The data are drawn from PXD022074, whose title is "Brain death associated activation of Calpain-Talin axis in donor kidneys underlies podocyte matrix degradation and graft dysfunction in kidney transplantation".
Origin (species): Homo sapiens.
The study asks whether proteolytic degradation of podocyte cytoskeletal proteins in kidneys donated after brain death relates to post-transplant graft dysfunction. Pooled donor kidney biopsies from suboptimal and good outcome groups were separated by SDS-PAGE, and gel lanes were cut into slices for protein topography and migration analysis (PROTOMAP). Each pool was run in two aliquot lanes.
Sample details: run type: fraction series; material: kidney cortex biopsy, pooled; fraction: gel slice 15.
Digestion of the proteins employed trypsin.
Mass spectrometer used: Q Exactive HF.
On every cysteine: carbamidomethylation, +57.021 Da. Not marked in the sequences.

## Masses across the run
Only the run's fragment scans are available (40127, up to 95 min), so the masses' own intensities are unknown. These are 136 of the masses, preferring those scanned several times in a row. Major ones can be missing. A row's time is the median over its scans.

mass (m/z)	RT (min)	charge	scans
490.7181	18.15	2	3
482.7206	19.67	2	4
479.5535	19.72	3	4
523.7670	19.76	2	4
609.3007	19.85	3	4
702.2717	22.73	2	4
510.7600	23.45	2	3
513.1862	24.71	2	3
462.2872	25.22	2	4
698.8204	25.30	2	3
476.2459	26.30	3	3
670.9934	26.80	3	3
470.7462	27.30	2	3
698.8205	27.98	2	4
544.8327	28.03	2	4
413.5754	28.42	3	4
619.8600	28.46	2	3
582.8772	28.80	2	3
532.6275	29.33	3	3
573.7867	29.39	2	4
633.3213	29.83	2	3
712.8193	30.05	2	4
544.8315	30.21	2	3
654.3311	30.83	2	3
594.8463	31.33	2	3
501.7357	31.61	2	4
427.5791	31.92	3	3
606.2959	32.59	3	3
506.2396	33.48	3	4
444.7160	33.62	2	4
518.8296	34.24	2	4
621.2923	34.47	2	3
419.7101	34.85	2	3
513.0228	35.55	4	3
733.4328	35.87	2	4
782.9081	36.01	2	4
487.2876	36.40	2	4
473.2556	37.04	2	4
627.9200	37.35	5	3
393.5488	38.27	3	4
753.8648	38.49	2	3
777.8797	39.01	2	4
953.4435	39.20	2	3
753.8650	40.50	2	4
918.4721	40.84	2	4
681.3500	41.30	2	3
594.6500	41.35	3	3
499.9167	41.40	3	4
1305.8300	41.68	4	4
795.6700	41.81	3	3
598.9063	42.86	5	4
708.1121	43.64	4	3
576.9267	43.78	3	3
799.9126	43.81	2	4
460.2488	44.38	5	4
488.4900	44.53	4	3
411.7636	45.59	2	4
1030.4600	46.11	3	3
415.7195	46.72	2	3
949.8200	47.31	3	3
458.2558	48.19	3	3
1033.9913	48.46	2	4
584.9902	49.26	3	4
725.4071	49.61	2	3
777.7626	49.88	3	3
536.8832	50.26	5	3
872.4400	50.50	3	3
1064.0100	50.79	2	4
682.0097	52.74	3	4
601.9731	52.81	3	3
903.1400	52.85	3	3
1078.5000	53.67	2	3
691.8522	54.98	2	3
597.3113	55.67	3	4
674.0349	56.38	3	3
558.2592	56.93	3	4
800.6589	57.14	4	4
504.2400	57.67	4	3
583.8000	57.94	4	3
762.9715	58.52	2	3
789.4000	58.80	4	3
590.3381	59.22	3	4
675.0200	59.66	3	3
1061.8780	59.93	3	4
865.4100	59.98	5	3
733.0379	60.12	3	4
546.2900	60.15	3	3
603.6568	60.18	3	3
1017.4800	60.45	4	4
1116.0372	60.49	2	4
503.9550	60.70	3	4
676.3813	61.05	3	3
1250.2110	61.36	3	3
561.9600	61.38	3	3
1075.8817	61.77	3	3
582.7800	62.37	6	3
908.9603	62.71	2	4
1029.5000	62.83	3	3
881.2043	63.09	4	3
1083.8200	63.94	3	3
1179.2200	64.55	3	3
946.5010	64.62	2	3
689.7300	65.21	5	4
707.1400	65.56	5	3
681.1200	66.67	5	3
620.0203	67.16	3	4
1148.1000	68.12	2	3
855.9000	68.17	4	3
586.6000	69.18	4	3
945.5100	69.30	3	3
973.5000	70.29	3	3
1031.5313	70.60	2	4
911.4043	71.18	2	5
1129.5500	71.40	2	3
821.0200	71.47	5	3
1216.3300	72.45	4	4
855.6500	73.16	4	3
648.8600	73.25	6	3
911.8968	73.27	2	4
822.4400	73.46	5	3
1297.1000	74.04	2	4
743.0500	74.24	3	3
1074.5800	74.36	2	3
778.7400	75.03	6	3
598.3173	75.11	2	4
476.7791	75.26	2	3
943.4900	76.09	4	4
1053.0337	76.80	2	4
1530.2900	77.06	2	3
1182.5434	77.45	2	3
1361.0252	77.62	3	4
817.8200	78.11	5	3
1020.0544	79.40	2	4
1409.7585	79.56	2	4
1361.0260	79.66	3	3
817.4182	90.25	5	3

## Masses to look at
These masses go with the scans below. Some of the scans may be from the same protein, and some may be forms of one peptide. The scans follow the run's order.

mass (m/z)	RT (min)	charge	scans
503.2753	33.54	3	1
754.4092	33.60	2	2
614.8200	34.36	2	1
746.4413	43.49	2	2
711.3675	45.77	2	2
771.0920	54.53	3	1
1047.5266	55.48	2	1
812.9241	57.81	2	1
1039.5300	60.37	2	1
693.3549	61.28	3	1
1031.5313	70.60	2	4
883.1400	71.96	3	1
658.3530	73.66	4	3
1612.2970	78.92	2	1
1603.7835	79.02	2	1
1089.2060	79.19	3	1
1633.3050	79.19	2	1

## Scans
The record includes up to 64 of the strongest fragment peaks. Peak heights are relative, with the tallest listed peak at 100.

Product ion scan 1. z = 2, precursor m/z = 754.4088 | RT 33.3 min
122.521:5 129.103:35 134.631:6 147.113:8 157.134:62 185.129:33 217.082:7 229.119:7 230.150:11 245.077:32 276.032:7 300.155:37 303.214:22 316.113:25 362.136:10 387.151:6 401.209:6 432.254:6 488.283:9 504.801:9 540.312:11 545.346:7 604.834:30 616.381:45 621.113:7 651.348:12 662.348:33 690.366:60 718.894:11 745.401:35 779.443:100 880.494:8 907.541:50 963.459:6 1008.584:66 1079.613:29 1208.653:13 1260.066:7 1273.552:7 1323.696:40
Assignments: {"129.10": "y1-H2O", "147.11": "y1", "157.13": "a2", "185.13": "b2", "217.08": "internal DE-CO", "229.12": "internal LD", "230.15": "internal TK", "245.08": "internal DE", "300.16": "b3", "303.21": "y2", "316.11": "internal DEA", "432.25": "y3", "504.80": "y8(2+)", "540.31": "y9(2+)", "545.35": "y4", "604.83": "y10(2+)", "616.38": "y5", "662.35": "y11(2+)", "718.89": "y12(2+)", "745.40": "prec-H2O(2+)", "779.44": "y6", "907.54": "y7", "963.46": "b9", "1008.58": "y8", "1079.61": "y9", "1208.65": "y10", "1323.70": "y11"}
Rank 1: ALDEATKYALERK
Chance of being right: 0.99

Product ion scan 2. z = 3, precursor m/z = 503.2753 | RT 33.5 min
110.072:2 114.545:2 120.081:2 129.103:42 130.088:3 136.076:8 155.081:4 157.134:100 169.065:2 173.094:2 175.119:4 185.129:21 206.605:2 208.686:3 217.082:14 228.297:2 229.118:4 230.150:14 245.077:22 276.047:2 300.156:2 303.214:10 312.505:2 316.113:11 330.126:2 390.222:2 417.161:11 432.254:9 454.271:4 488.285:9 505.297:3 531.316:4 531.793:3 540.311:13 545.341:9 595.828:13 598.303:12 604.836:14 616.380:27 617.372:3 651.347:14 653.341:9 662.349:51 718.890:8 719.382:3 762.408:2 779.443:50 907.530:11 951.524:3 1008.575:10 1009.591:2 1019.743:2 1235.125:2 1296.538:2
The same neutral mass as scan 1, at another charge and at about the same time. Shared peaks include that scan's y5, y6, y7, y8, y9(2+), y10(2+), y11(2+) and y12(2+).
Assignments: {"129.10": "y1-H2O", "130.09": "y1-NH3", "136.08": "imm. Y", "155.08": "internal AT-H2O", "157.13": "a2", "173.09": "internal AT", "185.13": "b2", "217.08": "internal DE-CO", "229.12": "internal LD", "230.15": "internal TK", "245.08": "internal DE", "300.16": "b3", "303.21": "y2", "316.11": "internal DEA", "390.22": "y6(2+)", "417.16": "internal DEAT", "432.25": "y3", "454.27": "y7(2+)", "531.32": "y9-H2O(2+)", "540.31": "y9(2+)", "545.34": "y4", "595.83": "y10-H2O(2+)", "604.84": "y10(2+)", "616.38": "y5", "653.34": "y11-H2O(2+)", "662.35": "y11(2+)", "718.89": "y12(2+)", "762.41": "y6-NH3", "779.44": "y6", "907.53": "y7", "1008.58": "y8"}
Rank 1: ALDEATKYALERK
Chance of being right: 0.99

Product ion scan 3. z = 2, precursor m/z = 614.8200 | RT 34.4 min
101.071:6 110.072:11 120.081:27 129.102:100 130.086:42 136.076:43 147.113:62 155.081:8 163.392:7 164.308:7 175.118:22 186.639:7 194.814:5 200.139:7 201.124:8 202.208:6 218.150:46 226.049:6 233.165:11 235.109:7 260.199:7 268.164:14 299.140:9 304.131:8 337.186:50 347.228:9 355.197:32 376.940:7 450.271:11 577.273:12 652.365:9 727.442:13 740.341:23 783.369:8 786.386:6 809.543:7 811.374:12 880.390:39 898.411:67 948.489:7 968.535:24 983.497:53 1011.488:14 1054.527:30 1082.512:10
Assignments: {"129.10": "y1-H2O", "130.09": "y1-NH3", "136.08": "imm. Y", "147.11": "y1", "200.14": "y2-H2O", "201.12": "y2-NH3", "218.15": "y2", "235.11": "internal YA", "577.27": "b4", "652.37": "y6", "740.34": "b5", "811.37": "b6", "880.39": "b7-H2O", "898.41": "b7", "983.50": "a8", "1011.49": "b8"}
Rank 1: [Acetyl]-RNTYYASIAK
Chance of being right: 0.50

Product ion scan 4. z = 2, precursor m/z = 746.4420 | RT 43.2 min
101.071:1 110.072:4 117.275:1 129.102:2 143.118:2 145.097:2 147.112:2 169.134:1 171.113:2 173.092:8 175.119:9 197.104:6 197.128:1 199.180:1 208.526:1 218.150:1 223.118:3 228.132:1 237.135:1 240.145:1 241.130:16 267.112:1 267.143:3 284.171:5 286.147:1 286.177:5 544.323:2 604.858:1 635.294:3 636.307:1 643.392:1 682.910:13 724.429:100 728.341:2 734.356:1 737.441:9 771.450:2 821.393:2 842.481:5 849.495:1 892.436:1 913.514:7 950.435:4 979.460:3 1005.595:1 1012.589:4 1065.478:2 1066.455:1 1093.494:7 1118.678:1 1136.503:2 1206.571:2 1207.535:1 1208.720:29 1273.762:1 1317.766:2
Assignments: {"101.07": "imm. Q", "175.12": "y1", "228.13": "internal GAV", "267.14": "b2-NH3", "284.17": "b2", "286.15": "y2-NH3", "544.32": "y5", "604.86": "y13(2+)", "643.39": "y6", "682.91": "y14(2+)", "737.44": "prec-H2O(2+)", "771.45": "y8", "842.48": "y9", "849.50": "b9", "913.51": "y10", "1005.60": "b11", "1012.59": "y11", "1118.68": "b12", "1208.72": "y13", "1317.77": "b14"}
Rank 1: [Delta:H(2)C(2)]-TRPVVAAGAVGLAQR
Chance of being right: 0.85

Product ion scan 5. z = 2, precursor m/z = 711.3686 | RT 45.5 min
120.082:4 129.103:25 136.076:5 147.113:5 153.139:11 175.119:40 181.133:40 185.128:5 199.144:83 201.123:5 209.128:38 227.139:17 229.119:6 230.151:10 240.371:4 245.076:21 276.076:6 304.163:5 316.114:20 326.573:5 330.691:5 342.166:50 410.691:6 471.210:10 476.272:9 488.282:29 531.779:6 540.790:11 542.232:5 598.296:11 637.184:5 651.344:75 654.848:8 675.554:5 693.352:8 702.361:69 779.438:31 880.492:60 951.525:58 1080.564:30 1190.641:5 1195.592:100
Assignments: {"136.08": "imm. Y", "175.12": "y1", "185.13": "internal AL", "199.14": "a2", "201.12": "internal LD-CO", "209.13": "b2-H2O", "227.14": "b2", "229.12": "internal LD", "230.15": "internal TK", "245.08": "internal DE", "304.16": "y2", "316.11": "internal DEA", "342.17": "b3", "471.21": "b4", "476.27": "y8(2+)", "488.28": "y4", "531.78": "y9-H2O(2+)", "540.79": "y9(2+)", "598.30": "y10(2+)", "651.34": "y5", "654.85": "y11(2+)", "702.36": "prec-H2O(2+)", "779.44": "y6", "880.49": "y7", "951.53": "y8", "1080.56": "y9", "1195.59": "y10"}
Rank 1: [Acetyl]-ALDEATKYALER
Chance of being right: 0.85

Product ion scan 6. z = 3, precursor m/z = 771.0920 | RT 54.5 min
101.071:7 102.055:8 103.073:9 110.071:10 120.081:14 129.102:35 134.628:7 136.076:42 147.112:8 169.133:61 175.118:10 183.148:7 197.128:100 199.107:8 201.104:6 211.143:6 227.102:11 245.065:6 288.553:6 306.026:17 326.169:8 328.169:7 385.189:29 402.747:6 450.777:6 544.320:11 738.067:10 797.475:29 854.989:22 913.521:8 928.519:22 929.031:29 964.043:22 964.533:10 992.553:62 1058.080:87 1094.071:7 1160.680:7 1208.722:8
Assignments: {"101.07": "imm. Q", "120.08": "imm. F", "169.13": "a2", "175.12": "y1", "197.13": "b2", "328.17": "b3", "385.19": "b4", "544.32": "y5", "797.48": "y16(2+)", "854.99": "y17(2+)", "913.52": "y10", "928.52": "y18(2+)", "964.04": "y19(2+)", "992.55": "y20(2+)", "1058.08": "y21(2+)", "1208.72": "y13"}
Rank 1: [Delta:H(2)C(2)]-VAMGAFDKTRPVVAAGAVGLAQR
Chance of being right: 0.35

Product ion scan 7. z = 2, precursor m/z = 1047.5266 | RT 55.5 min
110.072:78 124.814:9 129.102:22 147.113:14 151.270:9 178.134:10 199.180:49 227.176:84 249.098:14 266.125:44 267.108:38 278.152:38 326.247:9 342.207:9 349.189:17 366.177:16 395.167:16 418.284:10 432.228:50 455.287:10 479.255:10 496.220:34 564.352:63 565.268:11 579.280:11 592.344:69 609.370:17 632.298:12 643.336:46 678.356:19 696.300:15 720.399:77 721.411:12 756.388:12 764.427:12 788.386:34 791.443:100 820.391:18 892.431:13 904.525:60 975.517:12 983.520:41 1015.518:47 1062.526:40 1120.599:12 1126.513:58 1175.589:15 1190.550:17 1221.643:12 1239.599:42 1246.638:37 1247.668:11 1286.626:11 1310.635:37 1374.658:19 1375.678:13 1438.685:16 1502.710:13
Assignments: {"110.07": "imm. H", "129.10": "y1-H2O", "147.11": "y1", "199.18": "a2", "227.18": "b2", "249.10": "internal EH-H2O", "266.13": "internal HQ", "267.11": "internal EH", "278.15": "y2", "326.25": "b3", "349.19": "y3", "366.18": "internal VEH", "395.17": "internal EHQ", "432.23": "y4-CH4SO", "455.29": "b4", "496.22": "y4", "564.35": "a5", "592.34": "b5", "643.34": "b11(2+)", "696.30": "y6", "720.40": "b6", "788.39": "y14-CH4SO(2+)", "791.44": "b7", "820.39": "y14(2+)", "892.43": "y8-CH4SO", "904.53": "b8", "1120.60": "b10-H2O", "1374.66": "y12", "1502.71": "y13"}
Rank 1: LLVEHQAISFM[Oxidation]LAEM[Oxidation]AMK
Chance of being right: 0.98

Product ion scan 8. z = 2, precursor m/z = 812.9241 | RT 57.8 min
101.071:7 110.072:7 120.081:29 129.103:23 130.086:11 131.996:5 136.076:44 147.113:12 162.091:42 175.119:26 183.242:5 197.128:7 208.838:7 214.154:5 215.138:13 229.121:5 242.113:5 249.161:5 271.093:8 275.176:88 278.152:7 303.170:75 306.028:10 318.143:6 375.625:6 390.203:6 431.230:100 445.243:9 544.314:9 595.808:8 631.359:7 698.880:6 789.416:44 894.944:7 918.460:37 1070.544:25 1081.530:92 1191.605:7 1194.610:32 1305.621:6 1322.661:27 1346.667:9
Assignments: {"101.07": "imm. Q", "136.08": "imm. Y", "175.12": "y1", "275.18": "a2", "303.17": "b2", "431.23": "b3", "544.31": "b4", "631.36": "y5", "789.42": "y7", "918.46": "y8", "1081.53": "b9", "1194.61": "y10", "1305.62": "b11-NH3", "1322.66": "b11"}
Rank 1: [Delta:H(2)C(2)]-IYQIYEGTSQIQR
Chance of being right: 0.80

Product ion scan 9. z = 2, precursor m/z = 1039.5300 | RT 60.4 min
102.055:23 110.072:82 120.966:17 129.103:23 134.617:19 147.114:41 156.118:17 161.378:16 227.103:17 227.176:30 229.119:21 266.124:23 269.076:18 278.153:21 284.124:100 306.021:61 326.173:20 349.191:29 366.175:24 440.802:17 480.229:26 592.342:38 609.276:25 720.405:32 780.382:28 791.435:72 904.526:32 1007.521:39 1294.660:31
Against scan 7, the neutral mass is about 15.99 Da lighter. Recurring here: scan 7's b2, b5, b6, b7, b8, y1, y2 and y3. Shifted by that mass: that scan's y4 to 480.23.
Assignments: {"102.06": "imm. E", "110.07": "imm. H", "129.10": "y1-H2O", "147.11": "y1", "227.18": "b2", "229.12": "internal VE", "266.12": "internal HQ", "278.15": "y2", "349.19": "y3", "366.18": "internal VEH", "480.23": "y4", "592.34": "b5", "609.28": "y5", "720.41": "b6", "791.44": "b7", "904.53": "b8", "1294.66": "y12-CH4SO"}
Rank 1: LLVEHQAISFM[Oxidation]LAEMAMK
Chance of being right: 0.99

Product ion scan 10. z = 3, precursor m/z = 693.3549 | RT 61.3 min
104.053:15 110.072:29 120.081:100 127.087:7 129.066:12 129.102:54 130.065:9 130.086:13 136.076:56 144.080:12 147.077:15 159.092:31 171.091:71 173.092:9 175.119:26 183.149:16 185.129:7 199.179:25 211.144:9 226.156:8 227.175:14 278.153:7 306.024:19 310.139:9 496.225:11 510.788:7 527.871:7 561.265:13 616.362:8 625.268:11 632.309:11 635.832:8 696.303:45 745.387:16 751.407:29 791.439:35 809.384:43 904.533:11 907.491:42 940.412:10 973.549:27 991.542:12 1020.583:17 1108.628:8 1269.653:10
The same neutral mass as scan 9, at another charge. A modification may sit on another residue here, which would move the fragments between the two sites. The peaks in common include that scan's b2, b7, b8 and y2.
Assignments: {"104.05": "imm. M", "110.07": "imm. H", "120.08": "imm. F", "129.10": "y1-H2O", "130.09": "y1-NH3", "185.13": "internal AI", "199.18": "a2", "227.18": "b2", "278.15": "y2", "496.23": "y4", "561.27": "y5-CH4SO", "625.27": "y5", "632.31": "y6-CH4SO", "696.30": "y6", "745.39": "y7-CH4SO", "791.44": "b7", "809.38": "y7", "904.53": "b8", "973.55": "b9-H2O", "991.54": "b9", "1269.65": "b11"}
Rank 1: LLVEHQAISFMLAEM[Oxidation]AMK
Chance of being right: 0.90
Also possible: LLVEHQAISFMLAEMAM[Oxidation]K (0.10)

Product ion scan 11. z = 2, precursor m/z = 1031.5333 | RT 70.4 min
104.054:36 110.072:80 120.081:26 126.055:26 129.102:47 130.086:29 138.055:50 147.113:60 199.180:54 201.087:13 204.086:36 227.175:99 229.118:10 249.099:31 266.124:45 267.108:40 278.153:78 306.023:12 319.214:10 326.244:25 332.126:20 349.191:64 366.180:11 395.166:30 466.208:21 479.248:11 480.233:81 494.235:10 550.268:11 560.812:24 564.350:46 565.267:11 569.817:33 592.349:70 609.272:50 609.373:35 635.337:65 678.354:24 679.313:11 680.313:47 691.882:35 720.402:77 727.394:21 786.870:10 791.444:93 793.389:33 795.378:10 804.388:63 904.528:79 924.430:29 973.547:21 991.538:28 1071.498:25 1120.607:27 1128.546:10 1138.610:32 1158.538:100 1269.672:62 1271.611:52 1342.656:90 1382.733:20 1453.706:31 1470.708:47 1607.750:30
Relative to scan 10, the neutral mass is about 15.99 Da lighter. The peaks in common include that scan's b2, b7, b8, b9, b11 and y2. Shifted by that mass: scan 10's y4 to 480.23, y5 to 609.27, y6 to 680.31, y7 to 793.39.
Assignments: {"104.05": "imm. M", "110.07": "imm. H", "120.08": "imm. F", "129.10": "y1-H2O", "130.09": "y1-NH3", "147.11": "y1", "199.18": "a2", "201.09": "internal AE", "227.18": "b2", "229.12": "internal VE", "249.10": "internal EH-H2O", "266.12": "internal HQ", "267.11": "internal EH", "278.15": "y2", "326.24": "b3", "332.13": "internal AEM", "349.19": "y3", "395.17": "internal EHQ", "466.21": "internal EHQA", "480.23": "y4", "494.24": "internal VEHQ", "560.81": "b10-H2O(2+)", "564.35": "a5", "569.82": "b10(2+)", "592.35": "b5", "609.27": "y5", "635.34": "b11(2+)", "680.31": "y6", "691.88": "b12(2+)", "720.40": "b6", "727.39": "b13(2+)", "791.44": "b7", "793.39": "y7", "795.38": "y14-H2O(2+)", "804.39": "y14(2+)", "904.53": "b8", "924.43": "y8", "973.55": "b9-H2O", "991.54": "b9", "1071.50": "y9", "1120.61": "b10-H2O", "1138.61": "b10", "1158.54": "y10", "1269.67": "b11", "1271.61": "y11", "1342.66": "y12", "1382.73": "b12", "1453.71": "y13-NH3", "1470.71": "y13", "1607.75": "y14"}
Rank 1: LLVEHQAISFMLAEMAMK
Chance of being right: 0.99

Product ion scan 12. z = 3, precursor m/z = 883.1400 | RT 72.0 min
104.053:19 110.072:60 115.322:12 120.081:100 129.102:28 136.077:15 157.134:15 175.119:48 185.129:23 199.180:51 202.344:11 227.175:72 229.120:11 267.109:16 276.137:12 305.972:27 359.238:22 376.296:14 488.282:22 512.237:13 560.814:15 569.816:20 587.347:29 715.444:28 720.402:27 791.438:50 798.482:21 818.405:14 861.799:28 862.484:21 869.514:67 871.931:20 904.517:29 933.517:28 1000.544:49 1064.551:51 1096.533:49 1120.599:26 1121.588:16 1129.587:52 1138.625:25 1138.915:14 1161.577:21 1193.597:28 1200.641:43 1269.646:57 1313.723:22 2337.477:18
Assignments: {"104.05": "imm. M", "110.07": "imm. H", "120.08": "imm. F", "157.13": "internal AI-CO", "175.12": "y1", "185.13": "internal AI", "199.18": "a2", "227.18": "b2", "229.12": "internal VE", "267.11": "internal EH", "276.14": "internal M[Oxidation]K", "359.24": "y3", "488.28": "y4", "560.81": "b10-H2O(2+)", "569.82": "b10(2+)", "587.35": "y5", "715.44": "y6", "720.40": "b6", "791.44": "b7", "798.48": "y7-CH4SO", "862.48": "y7", "869.51": "y8-CH4SO", "871.93": "y15(2+)", "904.52": "b8", "933.52": "y8", "1064.55": "y9", "1120.60": "b10-H2O", "1121.59": "b10-NH3", "1138.63": "b10", "1193.60": "y10", "1200.64": "y11-CH4SO", "1313.72": "y12-CH4SO"}
Rank 1: LLVEHQAISFMLAEMAM[Oxidation]KVELAR at M+1
Chance of being right: 0.99

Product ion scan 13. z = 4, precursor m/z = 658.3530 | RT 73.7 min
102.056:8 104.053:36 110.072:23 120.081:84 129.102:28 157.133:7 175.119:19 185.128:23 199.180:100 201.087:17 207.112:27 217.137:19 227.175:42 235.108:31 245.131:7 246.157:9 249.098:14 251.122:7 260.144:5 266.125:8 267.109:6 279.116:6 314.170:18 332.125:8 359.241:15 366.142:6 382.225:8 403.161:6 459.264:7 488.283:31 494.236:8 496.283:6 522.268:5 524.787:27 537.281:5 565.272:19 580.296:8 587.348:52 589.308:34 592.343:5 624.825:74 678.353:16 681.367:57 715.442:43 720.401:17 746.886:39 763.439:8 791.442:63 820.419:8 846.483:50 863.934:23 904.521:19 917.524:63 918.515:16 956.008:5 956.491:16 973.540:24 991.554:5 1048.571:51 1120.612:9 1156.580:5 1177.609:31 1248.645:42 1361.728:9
Compared with scan 11, this peptide measures about 568.33 Da heavier. Recurring here: that scan's b2, b5, b6, b7, b8 and b9. Moved by the same mass: scan 11's y1 to 715.44 (y6 here), y2 to 846.48 (y7 here), y3 to 917.52 (y8 here), y4 to 1048.57 (y9 here), y5 to 1177.61 (y10 here).
Assignments: {"102.06": "imm. E", "104.05": "imm. M", "110.07": "imm. H", "120.08": "imm. F", "157.13": "internal AI-CO", "175.12": "y1", "185.13": "internal AI", "199.18": "a2", "201.09": "internal AE", "207.11": "internal SF-CO", "217.14": "internal ML-CO", "227.18": "b2", "235.11": "internal SF", "245.13": "internal ML", "246.16": "y2", "249.10": "internal EH-H2O", "251.12": "internal FM-CO", "260.14": "internal MK", "266.13": "internal HQ", "267.11": "internal EH", "279.12": "internal FM", "314.17": "internal LAE", "332.13": "internal AEM", "359.24": "y3", "459.26": "y8(2+)", "488.28": "y4", "494.24": "internal VEHQ", "496.28": "b9(2+)", "524.79": "y9(2+)", "580.30": "y10-H2O(2+)", "587.35": "y5", "589.31": "y10(2+)", "592.34": "b5", "624.83": "y11(2+)", "681.37": "y12(2+)", "715.44": "y6", "720.40": "b6", "746.89": "y13(2+)", "791.44": "b7", "820.42": "y14(2+)", "846.48": "y7", "863.93": "y15(2+)", "904.52": "b8", "917.52": "y8", "956.01": "y17(2+)", "973.54": "b9-H2O", "991.55": "b9", "1048.57": "y9", "1120.61": "b10-H2O", "1177.61": "y10", "1248.65": "y11", "1361.73": "y12"}
Rank 1: LLVEHQAISFMLAEMAMKVELAR
Chance of being right: 0.99

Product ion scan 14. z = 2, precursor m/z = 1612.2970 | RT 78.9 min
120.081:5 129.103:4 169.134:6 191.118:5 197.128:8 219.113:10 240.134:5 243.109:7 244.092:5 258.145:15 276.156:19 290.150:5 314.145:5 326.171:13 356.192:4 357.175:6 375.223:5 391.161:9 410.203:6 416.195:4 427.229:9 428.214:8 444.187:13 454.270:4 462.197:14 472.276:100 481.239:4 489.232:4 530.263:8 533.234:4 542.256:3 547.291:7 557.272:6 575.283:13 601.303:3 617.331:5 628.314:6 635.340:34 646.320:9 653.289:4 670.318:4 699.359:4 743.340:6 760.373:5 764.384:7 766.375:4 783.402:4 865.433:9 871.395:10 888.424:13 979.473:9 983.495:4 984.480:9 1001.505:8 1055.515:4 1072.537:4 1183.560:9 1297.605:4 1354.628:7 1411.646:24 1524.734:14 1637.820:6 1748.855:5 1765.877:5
Assignments: {"120.08": "imm. F", "129.10": "y1-H2O", "169.13": "internal PV-CO", "191.12": "a2", "197.13": "internal PV", "219.11": "b2", "243.11": "internal NQ", "244.09": "internal AGD", "258.15": "y2-H2O", "276.16": "y2", "290.15": "b3", "314.15": "internal ANQ", "326.17": "internal PVE", "356.19": "internal NQL", "357.18": "internal AGDI", "375.22": "y3", "391.16": "internal FAGD", "427.23": "internal IANQ", "444.19": "b5-H2O", "454.27": "y4-H2O", "462.20": "b5", "472.28": "y4", "489.23": "internal EYPV", "547.29": "a6", "557.27": "b6-H2O", "575.28": "b6", "617.33": "y5-H2O", "628.31": "b7-H2O", "635.34": "y5", "646.32": "b7", "743.34": "b8-NH3", "764.38": "y6", "865.43": "y7", "871.40": "b9-NH3", "888.42": "b9", "979.47": "y8", "983.50": "b10-H2O", "984.48": "b10-NH3", "1001.51": "b10", "1055.52": "b11-NH3", "1072.54": "b11", "1183.56": "y10", "1297.61": "y11", "1354.63": "y12", "1411.65": "y13", "1524.73": "y14", "1637.82": "y15", "1748.86": "y16-NH3", "1765.88": "y16"}
Rank 1: AFAGDIANQLATDAVQILGGNGFNTEYPVEK
Chance of being right: 0.99

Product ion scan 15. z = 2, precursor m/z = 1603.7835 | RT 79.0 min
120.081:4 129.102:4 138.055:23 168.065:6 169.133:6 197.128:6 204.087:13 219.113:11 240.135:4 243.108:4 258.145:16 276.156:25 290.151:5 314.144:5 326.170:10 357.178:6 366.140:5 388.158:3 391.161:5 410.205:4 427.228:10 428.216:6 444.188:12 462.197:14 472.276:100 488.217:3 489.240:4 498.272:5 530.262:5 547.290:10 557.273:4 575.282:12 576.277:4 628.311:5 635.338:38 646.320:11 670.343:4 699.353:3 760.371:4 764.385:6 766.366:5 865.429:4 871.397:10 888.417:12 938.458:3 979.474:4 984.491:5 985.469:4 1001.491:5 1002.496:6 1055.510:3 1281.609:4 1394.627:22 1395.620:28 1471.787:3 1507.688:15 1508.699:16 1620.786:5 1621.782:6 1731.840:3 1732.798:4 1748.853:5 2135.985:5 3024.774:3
Relative to scan 14, the neutral mass is about 17.03 Da lighter. Shared peaks include scan 14's b9, b10, y2, y4, y5, y6, y7 and y8. Shifted by that mass: that scan's y13 to 1394.63, y14 to 1507.69, y15 to 1620.79, y16 to 1748.85.
Assignments: {"120.08": "imm. F", "129.10": "y1-H2O", "169.13": "internal PV-CO", "197.13": "internal PV", "219.11": "b2", "243.11": "internal NQ", "258.15": "y2-H2O", "276.16": "y2", "290.15": "b3", "314.14": "internal ANQ", "326.17": "internal PVE", "357.18": "internal AGDI", "391.16": "internal FAGD", "427.23": "internal IANQ", "444.19": "b5-H2O", "462.20": "b5", "472.28": "y4", "547.29": "a6", "557.27": "b6-H2O", "575.28": "b6", "628.31": "b7-H2O", "635.34": "y5", "646.32": "b7", "760.37": "b8", "764.39": "y6", "865.43": "y7", "871.40": "b9-NH3", "888.42": "b9", "979.47": "y8", "984.49": "b10-NH3", "1001.49": "b10", "1002.50": "b10 isotope", "1055.51": "b11-NH3", "1394.63": "y13", "1395.62": "y13 isotope", "1507.69": "y14", "1508.70": "y14 isotope", "1620.79": "y15", "1621.78": "y15 isotope", "1731.84": "y16-NH3", "1748.85": "y16"}
Rank 1: AFAGDIANQLATDAVQILGGN[Ammonia-loss]GFNTEYPVEK
Chance of being right: 0.70

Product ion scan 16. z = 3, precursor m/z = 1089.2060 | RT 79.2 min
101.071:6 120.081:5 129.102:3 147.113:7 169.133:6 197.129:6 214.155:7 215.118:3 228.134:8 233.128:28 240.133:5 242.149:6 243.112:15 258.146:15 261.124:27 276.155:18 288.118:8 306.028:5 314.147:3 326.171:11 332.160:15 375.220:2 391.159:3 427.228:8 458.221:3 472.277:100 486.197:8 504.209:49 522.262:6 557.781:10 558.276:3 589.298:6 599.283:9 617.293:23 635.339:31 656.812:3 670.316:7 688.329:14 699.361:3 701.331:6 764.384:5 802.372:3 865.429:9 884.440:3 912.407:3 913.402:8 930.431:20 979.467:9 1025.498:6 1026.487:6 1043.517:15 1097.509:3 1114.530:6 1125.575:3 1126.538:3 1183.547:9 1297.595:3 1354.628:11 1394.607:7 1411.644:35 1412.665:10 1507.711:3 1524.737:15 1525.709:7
Against scan 14, this peptide measures about 42.02 Da heavier. Shared peaks include scan 14's y5, y6, y7, y8, y11, y12, y13 and y14. Moved by the same mass: that scan's b2 to 261.12, b3 to 332.16, b5 to 504.21, b6 to 617.29, b7 to 688.33.
Assignments: {"101.07": "imm. Q", "120.08": "imm. F", "129.10": "y1-H2O", "147.11": "y1", "169.13": "internal PV-CO", "197.13": "internal PV", "214.16": "internal QL-CO", "228.13": "internal VQ", "233.13": "a2", "242.15": "internal QL", "243.11": "b2-H2O", "258.15": "y2-H2O", "261.12": "b2", "276.16": "y2", "288.12": "internal ATD", "314.15": "b3-H2O", "326.17": "internal PVE", "332.16": "b3", "375.22": "y3", "391.16": "internal FAGD", "427.23": "internal IANQ", "472.28": "y4", "486.20": "b5-H2O", "504.21": "b5", "589.30": "a6", "599.28": "b6-H2O", "617.29": "b6", "635.34": "y5", "670.32": "b7-H2O", "688.33": "b7", "764.38": "y6", "802.37": "b8", "865.43": "y7", "913.40": "b9-NH3", "930.43": "b9", "979.47": "y8", "1025.50": "b10-H2O", "1026.49": "b10-NH3", "1043.52": "b10", "1126.54": "y9", "1297.60": "y11", "1354.63": "y12", "1394.61": "y13-NH3", "1411.64": "y13", "1507.71": "y14-NH3", "1524.74": "y14"}
Rank 1: [Acetyl]-AFAGDIANQLATDAVQILGGNGFNTEYPVEK
Chance of being right: 0.75

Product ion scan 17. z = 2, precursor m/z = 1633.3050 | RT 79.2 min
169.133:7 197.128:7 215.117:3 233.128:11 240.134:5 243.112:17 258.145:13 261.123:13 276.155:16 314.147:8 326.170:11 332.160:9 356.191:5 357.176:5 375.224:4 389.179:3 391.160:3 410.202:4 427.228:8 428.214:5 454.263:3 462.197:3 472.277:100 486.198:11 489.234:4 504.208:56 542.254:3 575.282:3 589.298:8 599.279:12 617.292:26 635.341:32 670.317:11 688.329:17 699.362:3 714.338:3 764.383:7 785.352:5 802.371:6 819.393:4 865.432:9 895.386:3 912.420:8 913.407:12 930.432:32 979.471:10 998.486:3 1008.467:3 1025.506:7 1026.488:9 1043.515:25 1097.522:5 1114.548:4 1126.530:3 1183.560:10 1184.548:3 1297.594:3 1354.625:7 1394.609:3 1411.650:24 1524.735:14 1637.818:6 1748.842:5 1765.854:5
Compared with scan 14, the neutral mass is about 42.02 Da heavier. Recurring here: scan 14's y7, y8, y10, y11, y12, y13, y14 and y15. Shifted by that mass: scan 14's b2 to 261.12, b3 to 332.16, b5 to 504.21, b6 to 617.29, b7 to 688.33.
Assignments: {"169.13": "internal PV-CO", "197.13": "internal PV", "233.13": "a2", "243.11": "b2-H2O", "258.15": "y2-H2O", "261.12": "b2", "276.16": "y2", "314.15": "b3-H2O", "326.17": "internal PVE", "332.16": "b3", "356.19": "internal NQL", "357.18": "internal AGDI", "375.22": "y3", "389.18": "b4", "391.16": "internal FAGD", "427.23": "internal IANQ", "454.26": "y4-H2O", "472.28": "y4", "486.20": "b5-H2O", "489.23": "internal EYPV", "504.21": "b5", "589.30": "a6", "599.28": "b6-H2O", "617.29": "b6", "635.34": "y5", "670.32": "b7-H2O", "688.33": "b7", "764.38": "y6", "785.35": "b8-NH3", "802.37": "b8", "865.43": "y7", "912.42": "b9-H2O", "913.41": "b9-NH3", "930.43": "b9", "979.47": "y8", "1025.51": "b10-H2O", "1026.49": "b10-NH3", "1043.52": "b10", "1097.52": "b11-NH3", "1114.55": "b11", "1126.53": "y9", "1183.56": "y10", "1297.59": "y11", "1354.63": "y12", "1394.61": "y13-NH3", "1411.65": "y13", "1524.74": "y14", "1637.82": "y15", "1748.84": "y16-NH3"}
Rank 1: [Acetyl]-AFAGDIANQLATDAVQILGGNGFNTEYPVEK
Chance of being right: 0.75

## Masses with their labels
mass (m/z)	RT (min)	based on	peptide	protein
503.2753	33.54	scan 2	ALDEATKYALERK	ACADM
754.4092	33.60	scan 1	ALDEATKYALERK	ACADM
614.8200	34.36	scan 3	[Acetyl]-RNTYYASIAK (uncertain)	ACADM, if the peptide is right
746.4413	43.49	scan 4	[Delta:H(2)C(2)]-TRPVVAAGAVGLAQR	ACADM
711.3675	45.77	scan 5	[Acetyl]-ALDEATKYALER	ACADM
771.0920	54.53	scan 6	[Delta:H(2)C(2)]-VAMGAFDKTRPVVAAGAVGLAQR (only a guess)	ACADM, if the peptide is right
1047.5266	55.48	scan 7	LLVEHQAISFM[Oxidation]LAEM[Oxidation]AMK	ACADM
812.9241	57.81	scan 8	[Delta:H(2)C(2)]-IYQIYEGTSQIQR (uncertain)	ACADM, if the peptide is right
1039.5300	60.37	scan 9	LLVEHQAISFM[Oxidation]LAEMAMK	ACADM
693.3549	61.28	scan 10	LLVEHQAISFMLAEM[Oxidation]AMK (site uncertain)	ACADM
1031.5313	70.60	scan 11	LLVEHQAISFMLAEMAMK	ACADM
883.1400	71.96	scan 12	LLVEHQAISFMLAEMAM[Oxidation]KVELAR at M+1	ACADM
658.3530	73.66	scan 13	LLVEHQAISFMLAEMAMKVELAR	ACADM
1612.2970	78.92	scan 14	AFAGDIANQLATDAVQILGGNGFNTEYPVEK	ACADM
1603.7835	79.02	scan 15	AFAGDIANQLATDAVQILGGN[Ammonia-loss]GFNTEYPVEK (uncertain)	ACADM, if the peptide is right
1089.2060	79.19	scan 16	[Acetyl]-AFAGDIANQLATDAVQILGGNGFNTEYPVEK (uncertain)	ACADM, if the peptide is right
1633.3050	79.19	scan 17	[Acetyl]-AFAGDIANQLATDAVQILGGNGFNTEYPVEK (uncertain)	ACADM, if the peptide is right

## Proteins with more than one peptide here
- Scans 1, 2, 4, 5, 7, 9, 10, 11, 12, 13 and 14: 6 peptides of Medium-chain specific acyl-CoA dehydrogenase, mitochondrial (ACADM, P11310). These scans cover residues 280-307, 312-334 and 359-389 of its 421 residues. Scans 3, 6, 8, 15, 16 and 17 may belong here too.